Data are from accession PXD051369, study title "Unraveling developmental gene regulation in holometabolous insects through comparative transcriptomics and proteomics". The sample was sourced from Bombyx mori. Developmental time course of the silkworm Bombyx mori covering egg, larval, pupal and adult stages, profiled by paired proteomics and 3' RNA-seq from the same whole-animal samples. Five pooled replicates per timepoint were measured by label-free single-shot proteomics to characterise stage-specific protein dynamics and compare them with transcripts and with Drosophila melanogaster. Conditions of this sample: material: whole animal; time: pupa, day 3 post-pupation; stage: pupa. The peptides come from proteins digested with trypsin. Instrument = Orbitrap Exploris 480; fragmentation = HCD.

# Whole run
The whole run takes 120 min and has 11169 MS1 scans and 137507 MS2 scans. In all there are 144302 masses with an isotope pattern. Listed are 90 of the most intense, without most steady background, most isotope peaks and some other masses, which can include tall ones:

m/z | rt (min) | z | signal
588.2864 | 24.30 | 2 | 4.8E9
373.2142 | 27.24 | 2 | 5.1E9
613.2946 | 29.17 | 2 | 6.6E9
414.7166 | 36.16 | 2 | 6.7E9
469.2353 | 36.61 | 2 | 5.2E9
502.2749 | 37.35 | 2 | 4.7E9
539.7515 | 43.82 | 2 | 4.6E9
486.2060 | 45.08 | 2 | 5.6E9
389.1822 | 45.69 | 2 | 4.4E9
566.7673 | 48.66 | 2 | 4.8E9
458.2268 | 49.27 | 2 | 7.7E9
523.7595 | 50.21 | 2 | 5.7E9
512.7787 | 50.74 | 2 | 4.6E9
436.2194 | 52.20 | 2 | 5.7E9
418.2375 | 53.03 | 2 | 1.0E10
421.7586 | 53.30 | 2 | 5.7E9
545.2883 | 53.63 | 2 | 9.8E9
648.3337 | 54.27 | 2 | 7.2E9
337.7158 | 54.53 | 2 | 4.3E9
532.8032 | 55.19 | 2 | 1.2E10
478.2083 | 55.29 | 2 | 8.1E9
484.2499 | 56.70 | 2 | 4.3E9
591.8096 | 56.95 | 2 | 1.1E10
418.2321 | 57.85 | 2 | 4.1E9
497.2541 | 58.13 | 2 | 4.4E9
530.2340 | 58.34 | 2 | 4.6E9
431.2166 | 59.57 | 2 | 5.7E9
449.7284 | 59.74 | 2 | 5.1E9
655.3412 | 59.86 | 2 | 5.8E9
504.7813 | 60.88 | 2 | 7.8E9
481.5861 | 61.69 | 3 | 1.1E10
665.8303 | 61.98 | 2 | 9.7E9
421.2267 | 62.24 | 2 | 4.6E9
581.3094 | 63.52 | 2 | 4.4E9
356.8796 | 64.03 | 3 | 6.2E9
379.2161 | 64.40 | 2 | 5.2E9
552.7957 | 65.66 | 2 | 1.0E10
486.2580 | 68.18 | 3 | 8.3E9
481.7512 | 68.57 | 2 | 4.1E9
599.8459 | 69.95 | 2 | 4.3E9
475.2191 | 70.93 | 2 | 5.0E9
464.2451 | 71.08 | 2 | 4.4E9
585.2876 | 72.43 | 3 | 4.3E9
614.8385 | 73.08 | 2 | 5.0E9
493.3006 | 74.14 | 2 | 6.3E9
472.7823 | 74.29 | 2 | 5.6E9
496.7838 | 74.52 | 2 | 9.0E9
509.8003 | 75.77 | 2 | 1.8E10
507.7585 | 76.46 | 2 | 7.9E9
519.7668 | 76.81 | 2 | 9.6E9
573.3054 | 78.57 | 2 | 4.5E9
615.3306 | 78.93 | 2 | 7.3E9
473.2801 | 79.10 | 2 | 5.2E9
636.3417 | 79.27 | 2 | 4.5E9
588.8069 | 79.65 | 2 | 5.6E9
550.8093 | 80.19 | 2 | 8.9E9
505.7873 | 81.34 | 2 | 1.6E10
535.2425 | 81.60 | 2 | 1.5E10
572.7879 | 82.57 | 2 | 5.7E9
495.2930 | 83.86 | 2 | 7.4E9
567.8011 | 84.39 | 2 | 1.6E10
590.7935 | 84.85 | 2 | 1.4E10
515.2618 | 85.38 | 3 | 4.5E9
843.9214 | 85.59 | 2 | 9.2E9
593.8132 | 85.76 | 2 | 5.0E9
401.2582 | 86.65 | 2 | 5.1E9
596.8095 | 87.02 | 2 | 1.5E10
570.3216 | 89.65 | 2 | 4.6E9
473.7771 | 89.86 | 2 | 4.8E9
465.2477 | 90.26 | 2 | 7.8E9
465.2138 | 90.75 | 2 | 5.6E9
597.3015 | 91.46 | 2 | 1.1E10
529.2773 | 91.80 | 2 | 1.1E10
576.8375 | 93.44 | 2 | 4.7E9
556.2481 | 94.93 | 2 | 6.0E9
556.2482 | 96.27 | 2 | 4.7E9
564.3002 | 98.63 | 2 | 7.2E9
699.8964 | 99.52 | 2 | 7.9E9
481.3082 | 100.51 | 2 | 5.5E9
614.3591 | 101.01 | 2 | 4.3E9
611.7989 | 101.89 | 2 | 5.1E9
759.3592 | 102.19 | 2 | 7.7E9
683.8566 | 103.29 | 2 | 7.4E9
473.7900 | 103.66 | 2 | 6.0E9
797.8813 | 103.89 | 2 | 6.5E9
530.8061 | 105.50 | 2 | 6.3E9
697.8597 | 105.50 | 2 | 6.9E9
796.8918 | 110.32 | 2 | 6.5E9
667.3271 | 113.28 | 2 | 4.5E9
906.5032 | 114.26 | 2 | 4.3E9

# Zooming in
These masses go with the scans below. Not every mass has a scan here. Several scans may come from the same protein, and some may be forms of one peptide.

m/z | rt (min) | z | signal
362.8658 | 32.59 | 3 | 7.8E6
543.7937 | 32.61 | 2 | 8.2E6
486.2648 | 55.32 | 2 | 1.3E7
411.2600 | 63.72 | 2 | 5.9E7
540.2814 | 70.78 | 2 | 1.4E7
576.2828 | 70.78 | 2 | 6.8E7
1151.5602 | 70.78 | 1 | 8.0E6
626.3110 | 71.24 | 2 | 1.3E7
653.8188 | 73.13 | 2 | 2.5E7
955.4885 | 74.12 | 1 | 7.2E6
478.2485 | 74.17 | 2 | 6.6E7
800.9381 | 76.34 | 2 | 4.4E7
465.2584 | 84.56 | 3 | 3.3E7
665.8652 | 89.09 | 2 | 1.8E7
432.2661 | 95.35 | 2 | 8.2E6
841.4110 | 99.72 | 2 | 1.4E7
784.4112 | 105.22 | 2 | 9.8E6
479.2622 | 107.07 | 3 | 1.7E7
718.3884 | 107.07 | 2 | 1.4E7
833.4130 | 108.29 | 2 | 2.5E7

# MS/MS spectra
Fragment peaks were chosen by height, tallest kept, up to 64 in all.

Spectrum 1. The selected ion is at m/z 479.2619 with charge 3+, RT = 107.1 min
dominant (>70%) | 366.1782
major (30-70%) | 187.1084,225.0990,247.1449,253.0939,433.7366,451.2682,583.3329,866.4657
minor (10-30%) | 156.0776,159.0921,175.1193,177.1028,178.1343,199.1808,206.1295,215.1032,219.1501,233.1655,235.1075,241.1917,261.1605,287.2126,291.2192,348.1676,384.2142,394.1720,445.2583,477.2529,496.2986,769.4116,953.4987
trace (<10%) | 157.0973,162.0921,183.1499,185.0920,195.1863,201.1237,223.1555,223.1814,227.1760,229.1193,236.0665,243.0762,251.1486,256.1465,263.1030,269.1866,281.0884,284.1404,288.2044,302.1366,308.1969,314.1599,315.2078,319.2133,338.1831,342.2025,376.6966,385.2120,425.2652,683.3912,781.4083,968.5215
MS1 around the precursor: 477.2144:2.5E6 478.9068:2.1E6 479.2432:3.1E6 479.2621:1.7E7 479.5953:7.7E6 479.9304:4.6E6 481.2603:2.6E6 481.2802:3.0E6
Matches:
  (ac)-LLDVSPWSAHLR: 85%
Source protein: DnaJ-20 (101737435, H6VTR0)
Marked peaks:
583.3329 → y5
866.4657 → y7
433.7366 → y7++
769.4116 → y6
241.1917 → a2
159.0921 → imm. W
953.4987 → y8
384.2142 → b3
496.2986 → y4
175.1193 → y1
477.2529 → y8++
425.2652 → y3
288.2044 → y2
385.2120 → y6++
302.1366 → internal DVS
269.1866 → b2
376.6966 → y6-NH3++

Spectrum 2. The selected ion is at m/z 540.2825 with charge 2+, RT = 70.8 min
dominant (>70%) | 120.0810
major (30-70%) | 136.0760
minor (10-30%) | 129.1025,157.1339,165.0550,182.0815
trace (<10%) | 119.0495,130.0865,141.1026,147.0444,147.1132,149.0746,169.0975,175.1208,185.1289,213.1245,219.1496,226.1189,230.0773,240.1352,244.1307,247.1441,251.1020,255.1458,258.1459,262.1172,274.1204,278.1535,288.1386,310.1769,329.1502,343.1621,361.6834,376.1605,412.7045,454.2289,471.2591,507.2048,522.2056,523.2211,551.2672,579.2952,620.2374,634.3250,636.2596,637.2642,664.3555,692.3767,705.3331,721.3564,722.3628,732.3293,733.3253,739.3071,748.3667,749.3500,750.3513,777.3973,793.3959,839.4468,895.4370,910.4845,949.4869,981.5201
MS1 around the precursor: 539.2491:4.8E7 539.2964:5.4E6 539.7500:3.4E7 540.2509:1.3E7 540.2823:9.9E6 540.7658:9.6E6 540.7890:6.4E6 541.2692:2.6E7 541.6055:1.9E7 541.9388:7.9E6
Matches:
  AIFNNMIEK: 98%
Source protein: Alpha-mannosidase (A0A8R1WHJ5)
Marked peaks:
120.0810 → imm. F
157.1339 → a2
129.1025 → y1-H2O
147.1132 → y1
895.4370 → y7
130.0865 → y1-NH3
185.1289 → b2
748.3667 → y6
376.1605 → internal FNN
634.3250 → y5
258.1459 → y2-H2O
507.2048 → internal FNNM

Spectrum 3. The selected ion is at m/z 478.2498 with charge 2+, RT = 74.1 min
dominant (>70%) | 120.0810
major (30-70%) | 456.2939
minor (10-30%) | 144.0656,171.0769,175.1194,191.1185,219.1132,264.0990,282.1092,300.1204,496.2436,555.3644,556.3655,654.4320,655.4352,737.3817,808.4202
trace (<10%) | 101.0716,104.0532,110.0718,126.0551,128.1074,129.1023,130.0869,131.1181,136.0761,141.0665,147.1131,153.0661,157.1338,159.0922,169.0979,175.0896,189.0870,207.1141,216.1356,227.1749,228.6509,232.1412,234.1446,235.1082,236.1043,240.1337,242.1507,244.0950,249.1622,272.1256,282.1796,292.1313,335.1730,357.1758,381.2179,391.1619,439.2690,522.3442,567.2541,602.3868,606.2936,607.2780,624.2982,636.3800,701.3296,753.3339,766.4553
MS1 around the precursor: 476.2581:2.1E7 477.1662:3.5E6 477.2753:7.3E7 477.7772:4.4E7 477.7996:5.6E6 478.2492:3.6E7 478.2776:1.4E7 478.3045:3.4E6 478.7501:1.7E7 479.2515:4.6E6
Matches:
  FALQDFSK: 99%
Source protein: DnaJ-20 (101737435, H6VTR0)
Marked peaks:
120.0810 → imm. F
191.1185 → a2
737.3817 → y6
219.1132 → b2
808.4202 → y7
496.2436 → y4
624.2982 → y5
607.2780 → y5-NH3
381.2179 → y3
234.1446 → y2
147.1131 → y1
129.1023 → y1-H2O
357.1758 → internal LQD
101.0716 → imm. Q
130.0869 → y1-NH3
606.2936 → y5-H2O
216.1356 → y2-H2O
391.1619 → internal QDF

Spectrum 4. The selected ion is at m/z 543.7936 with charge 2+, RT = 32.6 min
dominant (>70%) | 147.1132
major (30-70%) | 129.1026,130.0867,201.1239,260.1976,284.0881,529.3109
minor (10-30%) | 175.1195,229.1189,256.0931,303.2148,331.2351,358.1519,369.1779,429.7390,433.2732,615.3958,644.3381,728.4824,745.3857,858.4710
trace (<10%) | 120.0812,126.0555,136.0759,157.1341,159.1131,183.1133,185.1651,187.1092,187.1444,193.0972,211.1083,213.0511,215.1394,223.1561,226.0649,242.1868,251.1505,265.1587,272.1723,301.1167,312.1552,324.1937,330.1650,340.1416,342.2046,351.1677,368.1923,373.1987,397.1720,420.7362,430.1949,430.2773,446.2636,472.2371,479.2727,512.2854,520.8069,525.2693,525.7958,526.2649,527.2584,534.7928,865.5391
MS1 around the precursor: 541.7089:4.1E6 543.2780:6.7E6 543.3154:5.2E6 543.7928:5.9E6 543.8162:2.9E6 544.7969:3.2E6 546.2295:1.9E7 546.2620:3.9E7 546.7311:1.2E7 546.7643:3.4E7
Matches:
  EVLTDPEKR: 99%
Source protein: DnaJ-20 (101737435, H6VTR0)
Marked peaks:
529.3109 → y4
201.1239 → a2
745.3857 → y6
858.4710 → y7
175.1195 → y1
229.1189 → b2
644.3381 → y5
303.2148 → y2
429.7390 → y7++
534.7928 → prec-H2O++
265.1587 → y4++
373.1987 → y6++
211.1083 → b2-H2O
324.1937 → b3-H2O
479.2727 → y8++
312.1552 → internal LTD-H2O
330.1650 → internal LTD
512.2854 → y4-NH3
342.2046 → b3
420.7362 → y7-H2O++

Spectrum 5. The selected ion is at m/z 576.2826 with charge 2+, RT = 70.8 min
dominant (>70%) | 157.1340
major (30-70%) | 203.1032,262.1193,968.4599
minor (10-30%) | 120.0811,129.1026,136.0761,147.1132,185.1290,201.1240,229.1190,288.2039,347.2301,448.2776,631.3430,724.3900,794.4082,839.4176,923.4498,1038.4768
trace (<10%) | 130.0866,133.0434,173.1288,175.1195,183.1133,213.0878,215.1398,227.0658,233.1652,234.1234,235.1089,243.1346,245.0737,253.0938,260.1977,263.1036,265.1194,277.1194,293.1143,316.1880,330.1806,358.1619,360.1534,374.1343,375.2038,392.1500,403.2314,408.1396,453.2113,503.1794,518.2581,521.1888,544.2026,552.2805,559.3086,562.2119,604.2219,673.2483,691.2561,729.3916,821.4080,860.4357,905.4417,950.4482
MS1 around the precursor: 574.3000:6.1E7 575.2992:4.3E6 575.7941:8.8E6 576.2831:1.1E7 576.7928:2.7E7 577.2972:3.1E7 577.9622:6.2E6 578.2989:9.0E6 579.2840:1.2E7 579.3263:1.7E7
Matches:
  IDEYIDDLR: 99%
Source protein: DnaJ-20 (101737435, H6VTR0)
Marked peaks:
288.2039 → y2
1038.4768 → y8
136.0761 → imm. Y
229.1190 → b2
923.4498 → y7
631.3430 → y5
201.1240 → a2
794.4082 → y6
175.1195 → y1
518.2581 → y4
403.2314 → y3
358.1619 → b3
905.4417 → y7-H2O
408.1396 → internal DEY

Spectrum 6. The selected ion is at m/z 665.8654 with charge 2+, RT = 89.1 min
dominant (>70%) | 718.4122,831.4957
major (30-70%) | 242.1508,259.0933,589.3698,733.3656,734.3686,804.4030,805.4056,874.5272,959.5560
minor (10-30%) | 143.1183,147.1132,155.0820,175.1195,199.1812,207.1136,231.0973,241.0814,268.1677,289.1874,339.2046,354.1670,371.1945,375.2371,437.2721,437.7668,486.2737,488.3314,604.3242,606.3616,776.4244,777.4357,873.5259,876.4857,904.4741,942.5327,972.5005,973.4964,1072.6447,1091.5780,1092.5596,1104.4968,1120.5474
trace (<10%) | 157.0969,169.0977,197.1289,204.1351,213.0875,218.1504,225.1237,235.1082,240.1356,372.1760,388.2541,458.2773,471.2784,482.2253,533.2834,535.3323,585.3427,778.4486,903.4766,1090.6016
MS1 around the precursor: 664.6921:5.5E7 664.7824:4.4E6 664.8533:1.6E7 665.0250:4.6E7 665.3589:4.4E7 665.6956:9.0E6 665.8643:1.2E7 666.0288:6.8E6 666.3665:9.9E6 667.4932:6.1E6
Matches:
  EELQLETLSIR: 99%
Source protein: Small nuclear ribonucleoprotein Sm D1 (732940, Q1HQ16)
Marked peaks:
831.4957 → y7
718.4122 → y6
259.0933 → b2
959.5560 → y8
589.3698 → y5
175.1195 → y1
231.0973 → a2
1072.6447 → y9
942.5327 → y8-NH3
354.1670 → b3-H2O
375.2371 → y3
241.0814 → b2-H2O
371.1945 → internal ELQ
471.2784 → y8-H2O++
482.2253 → b4-H2O
372.1760 → b3
Probable co-eluting peptide: RQTFAEAVSEPGLAFVAAK/3 at m/z 664.69, with y1 147.1132, y2 218.1504, y3 289.1874, y4 388.2541, b4 533.2834, b5 604.3242, y6 606.3616, b6 733.3656, b7 804.4030, y9 873.5259, b8 903.4766

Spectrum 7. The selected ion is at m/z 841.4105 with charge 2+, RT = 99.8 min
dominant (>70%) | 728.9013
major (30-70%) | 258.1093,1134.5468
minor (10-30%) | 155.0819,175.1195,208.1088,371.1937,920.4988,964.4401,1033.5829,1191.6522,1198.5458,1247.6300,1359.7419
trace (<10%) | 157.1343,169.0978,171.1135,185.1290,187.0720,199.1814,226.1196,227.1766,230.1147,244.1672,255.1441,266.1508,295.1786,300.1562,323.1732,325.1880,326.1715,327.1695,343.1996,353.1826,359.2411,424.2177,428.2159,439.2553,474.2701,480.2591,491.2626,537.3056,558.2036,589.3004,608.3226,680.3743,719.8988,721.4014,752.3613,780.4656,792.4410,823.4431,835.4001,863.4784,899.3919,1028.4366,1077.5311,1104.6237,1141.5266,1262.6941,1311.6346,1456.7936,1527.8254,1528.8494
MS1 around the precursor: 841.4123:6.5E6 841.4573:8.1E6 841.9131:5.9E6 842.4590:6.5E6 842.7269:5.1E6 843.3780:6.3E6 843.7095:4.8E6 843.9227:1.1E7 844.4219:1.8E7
Matches:
  ADALLGLEM(ox)YDDAIR: 99%
Source protein: DnaJ-20 (101737435, H6VTR0)
Marked peaks:
258.1093 → b3
1134.5468 → y10-CH4SO
1198.5458 → y10
175.1195 → y1
371.1937 → b4
1247.6300 → y11-CH4SO
964.4401 → y8-CH4SO
343.1996 → a4
187.0720 → b2
1028.4366 → y8
359.2411 → y3
1311.6346 → y11
300.1562 → internal DAL
474.2701 → y4
752.3613 → y6
1077.5311 → y9-CH4SO
899.3919 → y7
835.4001 → y7-CH4SO
353.1826 → b4-H2O
1141.5266 → y9
230.1147 → a3
589.3004 → y5
Probable co-eluting peptide: GPAPPASALGAALQAAYR/2 at m/z 841.46, with b2 155.0819, b3 226.1196, b4 323.1732, y4 480.2591, b6 491.2626, y6 721.4014, y7 792.4410, y8 863.4784, y9 920.4988, y10 1033.5829, y11 1104.6237, y12 1191.6522, y13 1262.6941, y14 1359.7419, y15 1456.7936, y16 1527.8254

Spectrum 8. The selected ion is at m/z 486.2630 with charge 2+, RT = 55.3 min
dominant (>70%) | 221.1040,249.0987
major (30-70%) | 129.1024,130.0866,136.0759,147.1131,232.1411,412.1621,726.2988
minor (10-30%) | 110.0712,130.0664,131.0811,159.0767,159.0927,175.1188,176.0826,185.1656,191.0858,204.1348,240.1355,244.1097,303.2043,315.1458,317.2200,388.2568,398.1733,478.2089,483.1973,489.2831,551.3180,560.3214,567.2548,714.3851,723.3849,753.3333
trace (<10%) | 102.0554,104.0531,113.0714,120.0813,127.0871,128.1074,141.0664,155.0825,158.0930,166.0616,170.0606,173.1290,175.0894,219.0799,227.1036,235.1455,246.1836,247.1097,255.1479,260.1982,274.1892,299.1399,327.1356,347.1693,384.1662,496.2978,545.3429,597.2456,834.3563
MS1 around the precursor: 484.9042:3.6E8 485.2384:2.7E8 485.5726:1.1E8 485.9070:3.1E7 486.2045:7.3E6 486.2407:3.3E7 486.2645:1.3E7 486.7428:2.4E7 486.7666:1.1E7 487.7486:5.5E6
Matches:
  GTVYYALGK: 99%
Source protein: DnaJ-20 (101737435, H6VTR0)
Marked peaks:
147.1131 → y1
130.0866 → y1-NH3
129.1024 → y1-H2O
136.0759 → imm. Y
204.1348 → y2
551.3180 → y5
714.3851 → y6
317.2200 → y3
388.2568 → y4
398.1733 → internal YYA
159.0767 → b2
131.0811 → a2
240.1355 → b3-H2O
141.0664 → b2-H2O

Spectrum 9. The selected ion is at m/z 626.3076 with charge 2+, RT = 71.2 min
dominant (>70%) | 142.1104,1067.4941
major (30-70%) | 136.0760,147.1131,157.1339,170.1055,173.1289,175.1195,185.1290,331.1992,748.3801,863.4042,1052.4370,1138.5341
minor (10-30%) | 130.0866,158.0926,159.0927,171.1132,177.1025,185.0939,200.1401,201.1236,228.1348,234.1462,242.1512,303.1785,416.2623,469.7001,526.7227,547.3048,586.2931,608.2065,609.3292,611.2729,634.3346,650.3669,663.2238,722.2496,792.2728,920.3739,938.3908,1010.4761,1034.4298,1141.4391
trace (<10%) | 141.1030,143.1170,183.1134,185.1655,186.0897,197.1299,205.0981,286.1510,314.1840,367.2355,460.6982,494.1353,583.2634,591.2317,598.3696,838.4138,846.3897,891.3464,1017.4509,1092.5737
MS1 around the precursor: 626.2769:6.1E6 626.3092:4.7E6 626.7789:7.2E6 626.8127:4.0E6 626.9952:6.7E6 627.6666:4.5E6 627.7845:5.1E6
Matches:
  IAGFDNSMIQR: 90%
Source protein: Alpha-mannosidase (A0A8R1WHJ5)
Marked peaks:
1067.4941 → y9
863.4042 → y7
175.1195 → y1
157.1339 → a2
1138.5341 → y10
748.3801 → y6
185.1290 → b2
242.1512 → b3
634.3346 → y5
1010.4761 → y8
547.3048 → y4
303.1785 → y2
158.0926 → y1-NH3
416.2623 → y3
286.1510 → y2-NH3

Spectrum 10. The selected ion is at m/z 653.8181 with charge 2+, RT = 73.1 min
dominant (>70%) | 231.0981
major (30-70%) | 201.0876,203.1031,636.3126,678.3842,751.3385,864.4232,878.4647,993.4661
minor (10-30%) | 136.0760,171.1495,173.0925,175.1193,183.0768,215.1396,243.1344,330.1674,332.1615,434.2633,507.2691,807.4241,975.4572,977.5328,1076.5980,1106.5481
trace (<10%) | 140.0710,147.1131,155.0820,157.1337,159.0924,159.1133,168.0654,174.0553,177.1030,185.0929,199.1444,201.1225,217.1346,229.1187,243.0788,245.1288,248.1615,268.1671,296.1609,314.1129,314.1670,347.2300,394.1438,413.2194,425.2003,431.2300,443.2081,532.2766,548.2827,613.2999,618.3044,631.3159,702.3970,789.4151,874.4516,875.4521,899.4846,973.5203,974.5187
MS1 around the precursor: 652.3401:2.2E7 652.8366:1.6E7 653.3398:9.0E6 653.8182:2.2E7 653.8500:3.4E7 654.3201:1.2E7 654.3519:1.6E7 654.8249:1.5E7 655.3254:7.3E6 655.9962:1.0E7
Matches:
  EALELDEGFQR: 99%
Source protein: DnaJ-20 (101737435, H6VTR0)
Marked peaks:
864.4232 → y7
751.3385 → y6
993.4661 → y8
201.0876 → b2
636.3126 → y5
507.2691 → y4
173.0925 → a2
175.1193 → y1
1106.5481 → y9
183.0768 → b2-H2O
975.4572 → y8-H2O
296.1609 → b3-H2O
425.2003 → b4-H2O
618.3044 → y5-H2O
Probable co-eluting peptide: TEVVAEPFSVTK/2 at m/z 653.85, with y1 147.1131, b2 231.0981, y2 248.1615, b3 330.1674, y3 347.2300, y4 434.2633, y6 678.3842, y7 807.4241, y8 878.4647, y9 977.5328, y10 1076.5980

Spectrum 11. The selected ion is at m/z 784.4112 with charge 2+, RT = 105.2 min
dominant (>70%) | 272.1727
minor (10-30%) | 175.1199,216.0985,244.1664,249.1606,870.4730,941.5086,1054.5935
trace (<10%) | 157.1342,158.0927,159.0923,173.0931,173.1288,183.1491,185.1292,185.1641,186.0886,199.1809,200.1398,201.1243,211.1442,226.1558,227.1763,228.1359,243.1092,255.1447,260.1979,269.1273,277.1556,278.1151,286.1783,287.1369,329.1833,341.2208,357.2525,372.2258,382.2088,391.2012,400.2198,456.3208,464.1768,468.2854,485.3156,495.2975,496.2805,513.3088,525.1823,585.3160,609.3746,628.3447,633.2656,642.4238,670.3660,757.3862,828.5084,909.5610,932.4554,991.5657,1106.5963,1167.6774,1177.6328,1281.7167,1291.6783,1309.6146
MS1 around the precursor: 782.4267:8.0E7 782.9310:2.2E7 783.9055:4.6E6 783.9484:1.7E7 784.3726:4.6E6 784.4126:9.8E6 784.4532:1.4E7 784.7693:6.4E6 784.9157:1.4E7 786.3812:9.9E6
Matches:
  IYNADYWSVVLPK: 99%
Source protein: Alpha-mannosidase (A0A8R1WHJ5)
Marked peaks:
249.1606 → a2
244.1664 → y2
277.1556 → b2
159.0923 → imm. W
357.2525 → y3
1291.6783 → y11
391.2012 → b3
828.5084 → y7
1177.6328 → y10
642.4238 → y6
1106.5963 → y9
991.5657 → y8
226.1558 → y2-H2O
456.3208 → y4
Probable co-eluting peptide: LATNLLALEQLDPR/2 at m/z 783.95, with y1 175.1199, b2 185.1292, y2 272.1727, b3 286.1783, b4 400.2198, b5 513.3088, y5 628.3447, y6 757.3862, y7 870.4730, y8 941.5086, y9 1054.5935, y10 1167.6774, y11 1281.7167

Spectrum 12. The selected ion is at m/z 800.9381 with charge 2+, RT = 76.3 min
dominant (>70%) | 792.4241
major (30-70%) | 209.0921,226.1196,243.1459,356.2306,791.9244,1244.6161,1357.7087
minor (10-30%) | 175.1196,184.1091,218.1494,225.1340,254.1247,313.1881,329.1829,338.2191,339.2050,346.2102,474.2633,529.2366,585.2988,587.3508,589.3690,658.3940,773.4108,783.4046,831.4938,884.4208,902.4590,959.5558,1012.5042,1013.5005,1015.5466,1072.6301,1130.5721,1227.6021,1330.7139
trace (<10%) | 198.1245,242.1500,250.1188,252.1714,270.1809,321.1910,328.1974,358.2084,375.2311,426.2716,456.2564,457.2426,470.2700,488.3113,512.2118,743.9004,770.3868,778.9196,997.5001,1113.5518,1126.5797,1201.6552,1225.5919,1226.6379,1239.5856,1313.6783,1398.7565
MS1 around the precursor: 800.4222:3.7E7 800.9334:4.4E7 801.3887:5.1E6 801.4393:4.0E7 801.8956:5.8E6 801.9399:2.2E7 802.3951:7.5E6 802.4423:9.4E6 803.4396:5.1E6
Compared with scan 6, this peptide measures about 270.15 Da heavier. Shared peaks include scan 6's y1, y3, y5, y7, y8 and y9. Shifted by that mass: that scan's b2 to 529.2366 (b4 here).
Matches:
  NREELQLETLSIR: 99%
Source protein: Small nuclear ribonucleoprotein Sm D1 (732940, Q1HQ16)
Marked peaks:
792.4241 → prec-NH3++
791.9244 → prec-H2O++
175.1196 → y1
1330.7139 → y11
589.3690 → y5
1013.5005 → b8 iso1
1072.6301 → y9
1012.5042 → b8
254.1247 → b2-NH3
959.5558 → y8
529.2366 → b4
831.4938 → y7
743.9004 → y12++
375.2311 → y3
512.2118 → b4-NH3
1201.6552 → y10
1113.5518 → b9
770.3868 → b6
358.2084 → y3-NH3
1313.6783 → b11
1226.6379 → b10
488.3113 → y4
Probable co-eluting peptide: NKLNDLEDALQQAK/2 at m/z 800.42, with y2 218.1494, b2 243.1459, y3 346.2102, b3 356.2306, b4 470.2700, y4 474.2633, b5 585.2988, y5 587.3508, y7 773.4108, y8 902.4590, y9 1015.5466, b10 1126.5797, y10 1130.5721, y11 1244.6161

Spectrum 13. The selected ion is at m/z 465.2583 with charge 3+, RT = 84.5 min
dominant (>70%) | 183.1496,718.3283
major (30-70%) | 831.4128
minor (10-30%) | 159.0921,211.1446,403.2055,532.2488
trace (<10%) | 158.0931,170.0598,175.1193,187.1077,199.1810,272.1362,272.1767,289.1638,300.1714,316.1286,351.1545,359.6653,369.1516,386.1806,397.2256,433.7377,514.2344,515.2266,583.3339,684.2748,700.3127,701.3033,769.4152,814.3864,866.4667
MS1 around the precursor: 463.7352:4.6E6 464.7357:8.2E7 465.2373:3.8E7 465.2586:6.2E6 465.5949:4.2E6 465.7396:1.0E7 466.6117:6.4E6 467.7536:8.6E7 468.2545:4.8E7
Against scan 1, the neutral mass is about 42.01 Da lighter. Shared peaks include scan 1's y1, y5, y6, y7 and y7++.
Matches:
  LLDVSPWSAHLR: 90%
Source protein: DnaJ-20 (101737435, H6VTR0)
Marked peaks:
159.0921 → imm. W
175.1193 → y1
199.1810 → a2
583.3339 → y5
433.7377 → y7++
866.4667 → y7
158.0931 → y1-NH3
769.4152 → y6

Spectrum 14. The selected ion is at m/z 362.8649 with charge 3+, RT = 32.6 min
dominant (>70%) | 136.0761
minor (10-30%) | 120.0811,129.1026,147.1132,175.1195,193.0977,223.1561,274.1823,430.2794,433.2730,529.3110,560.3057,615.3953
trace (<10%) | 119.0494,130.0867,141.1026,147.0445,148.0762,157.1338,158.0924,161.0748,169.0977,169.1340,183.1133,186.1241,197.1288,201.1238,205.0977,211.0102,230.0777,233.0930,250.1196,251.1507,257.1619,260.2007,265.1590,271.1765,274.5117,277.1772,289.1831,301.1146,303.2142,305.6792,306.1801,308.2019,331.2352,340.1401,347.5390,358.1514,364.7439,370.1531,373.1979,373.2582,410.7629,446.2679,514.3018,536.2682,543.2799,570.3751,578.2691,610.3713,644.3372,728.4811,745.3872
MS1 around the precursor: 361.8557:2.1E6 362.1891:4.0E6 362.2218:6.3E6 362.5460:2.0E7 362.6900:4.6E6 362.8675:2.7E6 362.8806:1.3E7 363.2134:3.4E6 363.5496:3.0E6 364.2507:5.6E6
The same neutral mass as scan 4, at another charge and at about the same time. The peaks in common include that scan's y1, y2, y4, y4++, y5, y6 and y6++.
Matches:
  EVLTDPEKR: 90%
Source protein: DnaJ-20 (101737435, H6VTR0)
Marked peaks:
175.1195 → y1
529.3110 → y4
265.1590 → y4++
201.1238 → a2
373.1979 → y6++
158.0924 → y1-NH3
303.2142 → y2
644.3372 → y5
745.3872 → y6

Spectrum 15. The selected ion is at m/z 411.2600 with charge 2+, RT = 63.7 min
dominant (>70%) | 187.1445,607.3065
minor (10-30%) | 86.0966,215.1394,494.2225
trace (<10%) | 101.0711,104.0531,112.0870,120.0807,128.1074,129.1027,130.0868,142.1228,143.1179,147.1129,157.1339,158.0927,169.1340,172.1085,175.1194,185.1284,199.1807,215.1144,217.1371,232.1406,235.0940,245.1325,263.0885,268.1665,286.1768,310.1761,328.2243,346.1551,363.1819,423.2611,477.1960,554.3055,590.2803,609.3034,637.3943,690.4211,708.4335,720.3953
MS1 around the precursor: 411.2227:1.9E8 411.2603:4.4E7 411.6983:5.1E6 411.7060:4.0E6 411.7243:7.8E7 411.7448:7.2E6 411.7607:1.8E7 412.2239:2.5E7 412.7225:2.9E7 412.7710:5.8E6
Matches:
  LATLLYK: 90%
Source protein: DnaJ-20 (101737435, H6VTR0)
Marked peaks:
86.0966 → imm. L/I
157.1339 → a2
310.1761 → y2
637.3943 → y5
708.4335 → y6
147.1129 → y1
185.1284 → b2
268.1665 → b3-H2O
423.2611 → y3
129.1027 → y1-H2O
130.0868 → y1-NH3
286.1768 → b3
690.4211 → y6-H2O

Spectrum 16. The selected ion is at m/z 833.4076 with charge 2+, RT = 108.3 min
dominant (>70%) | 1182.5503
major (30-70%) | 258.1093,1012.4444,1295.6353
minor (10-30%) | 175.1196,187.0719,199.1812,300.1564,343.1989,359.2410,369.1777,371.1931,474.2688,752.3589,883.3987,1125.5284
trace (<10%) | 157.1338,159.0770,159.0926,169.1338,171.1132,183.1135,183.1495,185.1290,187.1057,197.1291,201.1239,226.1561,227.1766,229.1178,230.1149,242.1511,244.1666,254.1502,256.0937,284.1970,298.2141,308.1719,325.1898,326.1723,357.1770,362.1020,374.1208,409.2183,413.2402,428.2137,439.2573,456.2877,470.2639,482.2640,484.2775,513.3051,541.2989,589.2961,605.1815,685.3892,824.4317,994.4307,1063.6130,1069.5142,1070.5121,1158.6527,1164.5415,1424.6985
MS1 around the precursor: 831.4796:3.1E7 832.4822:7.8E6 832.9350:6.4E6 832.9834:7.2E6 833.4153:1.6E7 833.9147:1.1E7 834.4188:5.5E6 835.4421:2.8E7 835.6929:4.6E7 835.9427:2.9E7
Relative to scan 7, this peptide measures about 16.01 Da lighter. Shared peaks include scan 7's b2, b3, b4, y1, y3, y4, y5 and y6. Shifted by that mass: scan 7's y7 to 883.3987, y8 to 1012.4444, y9 to 1125.5284, y10 to 1182.5503, y11 to 1295.6353.
Matches:
  ADALLGLEMYDDAIR: 90%
Source protein: DnaJ-20 (101737435, H6VTR0)
Marked peaks:
1182.5503 → y10
258.1093 → b3
1295.6353 → y11
1012.4444 → y8
883.3987 → y7
371.1931 → b4
175.1196 → y1
1125.5284 → y9
343.1989 → a4
300.1564 → internal DAL
359.2410 → y3
474.2688 → y4
752.3589 → y6
187.0719 → b2
199.1812 → internal LL-CO
185.1290 → internal AL
227.1766 → internal LL
230.1149 → a3
589.2961 → y5
157.1338 → internal AL-CO
994.4307 → y8-H2O
413.2402 → internal DALL
541.2989 → b6
484.2775 → b5
171.1132 → internal LG
159.0770 → a2
284.1970 → internal LLG
1164.5415 → y10-H2O
513.3051 → a6
298.2141 → internal ALL

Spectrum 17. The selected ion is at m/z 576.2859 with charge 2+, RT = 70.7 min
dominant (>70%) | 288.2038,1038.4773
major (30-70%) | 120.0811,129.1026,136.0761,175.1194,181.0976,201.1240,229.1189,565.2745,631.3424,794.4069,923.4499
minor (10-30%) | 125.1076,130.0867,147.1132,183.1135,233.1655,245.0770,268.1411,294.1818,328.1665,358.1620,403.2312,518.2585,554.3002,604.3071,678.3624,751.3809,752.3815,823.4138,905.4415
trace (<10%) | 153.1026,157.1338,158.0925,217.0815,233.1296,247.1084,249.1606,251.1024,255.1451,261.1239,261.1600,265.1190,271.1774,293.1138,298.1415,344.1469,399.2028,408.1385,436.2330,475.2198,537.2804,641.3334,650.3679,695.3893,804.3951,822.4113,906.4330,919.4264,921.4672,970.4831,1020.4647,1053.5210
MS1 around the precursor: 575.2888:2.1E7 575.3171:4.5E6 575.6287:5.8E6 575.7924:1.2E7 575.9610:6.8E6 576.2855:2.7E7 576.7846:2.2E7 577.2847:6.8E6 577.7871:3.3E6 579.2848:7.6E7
Same precursor as scan 5 and at about the same time. Shared peaks include that scan's y1, y2, y3, y4, y5, y6, y7 and y8.
Matches:
  IDEYIDDLR: 99%
Source protein: DnaJ-20 (101737435, H6VTR0)
Marked peaks:
288.2038 → y2
1038.4773 → y8
229.1189 → b2
923.4499 → y7
794.4069 → y6
631.3424 → y5
136.0761 → imm. Y
201.1240 → a2
175.1194 → y1
518.2585 → y4
403.2312 → y3
358.1620 → b3
245.0770 → internal DE
905.4415 → y7-H2O
265.1190 → internal EY-CO
408.1385 → internal DEY
344.1469 → internal IDD
217.0815 → internal DE-CO
293.1138 → internal EY
271.1774 → y2-NH3
158.0925 → y1-NH3
1020.4647 → y8-H2O

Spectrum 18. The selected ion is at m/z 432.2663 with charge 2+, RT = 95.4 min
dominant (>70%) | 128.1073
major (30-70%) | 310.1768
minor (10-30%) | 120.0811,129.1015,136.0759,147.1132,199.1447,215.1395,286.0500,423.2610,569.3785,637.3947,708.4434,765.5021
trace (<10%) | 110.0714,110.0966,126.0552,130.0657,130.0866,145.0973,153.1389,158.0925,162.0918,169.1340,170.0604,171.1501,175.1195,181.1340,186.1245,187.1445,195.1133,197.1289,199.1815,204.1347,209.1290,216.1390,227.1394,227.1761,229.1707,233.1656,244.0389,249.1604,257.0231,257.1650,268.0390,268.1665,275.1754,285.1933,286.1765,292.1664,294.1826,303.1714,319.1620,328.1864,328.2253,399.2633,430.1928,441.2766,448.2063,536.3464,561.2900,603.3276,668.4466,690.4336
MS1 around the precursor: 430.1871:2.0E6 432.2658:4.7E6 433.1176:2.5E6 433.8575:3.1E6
Relative to scan 15, this peptide measures about 42.01 Da heavier. The peaks in common include scan 15's y1, y2, y3 and y5. Moved by the same mass: that scan's b2 to 227.1394, b3 to 328.1864.
Matches:
  (ac)-LATLLYK: 90%
Source protein: DnaJ-20 (101737435, H6VTR0)
Marked peaks:
128.1073 → a1
310.1768 → y2
147.1132 → y1
199.1447 → a2
129.1015 → y1-H2O
423.2610 → y3
637.3947 → y5
136.0759 → imm. Y
215.1395 → internal TL
130.0866 → y1-NH3
268.1665 → internal ATL-H2O
227.1394 → b2
328.2253 → internal TLL
197.1289 → internal TL-H2O
328.1864 → b3
536.3464 → y4
187.1445 → internal TL-CO
286.1765 → internal ATL
292.1664 → y2-H2O
399.2633 → internal ATLL
209.1290 → b2-H2O
441.2766 → b4
227.1761 → internal LL
199.1815 → internal LL-CO

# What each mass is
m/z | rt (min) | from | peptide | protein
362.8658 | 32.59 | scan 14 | EVLTDPEKR | DnaJ-20 (H6VTR0)
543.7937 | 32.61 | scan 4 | EVLTDPEKR | DnaJ-20 (H6VTR0)
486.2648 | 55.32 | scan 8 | GTVYYALGK | DnaJ-20 (H6VTR0)
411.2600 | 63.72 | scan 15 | LATLLYK | DnaJ-20 (H6VTR0)
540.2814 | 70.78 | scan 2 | AIFNNMIEK | Alpha-mannosidase (A0A8R1WHJ5)
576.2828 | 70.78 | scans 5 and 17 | IDEYIDDLR | DnaJ-20 (H6VTR0)
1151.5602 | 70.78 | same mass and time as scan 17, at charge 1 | IDEYIDDLR | DnaJ-20 (H6VTR0)
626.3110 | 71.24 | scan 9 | IAGFDNSMIQR | Alpha-mannosidase (A0A8R1WHJ5)
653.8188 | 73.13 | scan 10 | EALELDEGFQR | DnaJ-20 (H6VTR0)
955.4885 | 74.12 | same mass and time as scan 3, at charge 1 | FALQDFSK | DnaJ-20 (H6VTR0)
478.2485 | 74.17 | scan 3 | FALQDFSK | DnaJ-20 (H6VTR0)
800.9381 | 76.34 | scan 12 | NREELQLETLSIR | Small nuclear ribonucleoprotein Sm D1 (Q1HQ16)
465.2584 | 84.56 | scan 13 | LLDVSPWSAHLR | DnaJ-20 (H6VTR0)
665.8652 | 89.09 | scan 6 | EELQLETLSIR | Small nuclear ribonucleoprotein Sm D1 (Q1HQ16)
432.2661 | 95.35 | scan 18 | (ac)-LATLLYK | DnaJ-20 (H6VTR0)
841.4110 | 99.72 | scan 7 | ADALLGLEM(ox)YDDAIR | DnaJ-20 (H6VTR0)
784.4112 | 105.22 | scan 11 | IYNADYWSVVLPK | Alpha-mannosidase (A0A8R1WHJ5)
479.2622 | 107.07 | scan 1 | (ac)-LLDVSPWSAHLR | DnaJ-20 (H6VTR0)
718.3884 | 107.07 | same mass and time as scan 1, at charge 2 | (ac)-LLDVSPWSAHLR | DnaJ-20 (H6VTR0)
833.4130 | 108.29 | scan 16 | ADALLGLEMYDDAIR | DnaJ-20 (H6VTR0)

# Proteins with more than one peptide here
- Scans 1, 3, 4, 5, 7, 8, 10, 13, 14, 15, 16, 17 and 18: 8 peptides of DnaJ-20 (101737435, H6VTR0). These scans cover residues 77-85, 88-95, 147-155, 176-187, 224-230, 342-356, 360-370 and 441-449 of its 489 residues.
- Scans 2, 9 and 11: 3 peptides of Alpha-mannosidase (A0A8R1WHJ5). These scans cover residues 200-208, 310-320 and 740-752 of its 1161 residues.
- Scans 6 and 12: 2 peptides of Small nuclear ribonucleoprotein Sm D1 (732940, Q1HQ16). These scans cover residues 49-61 of its 126 residues.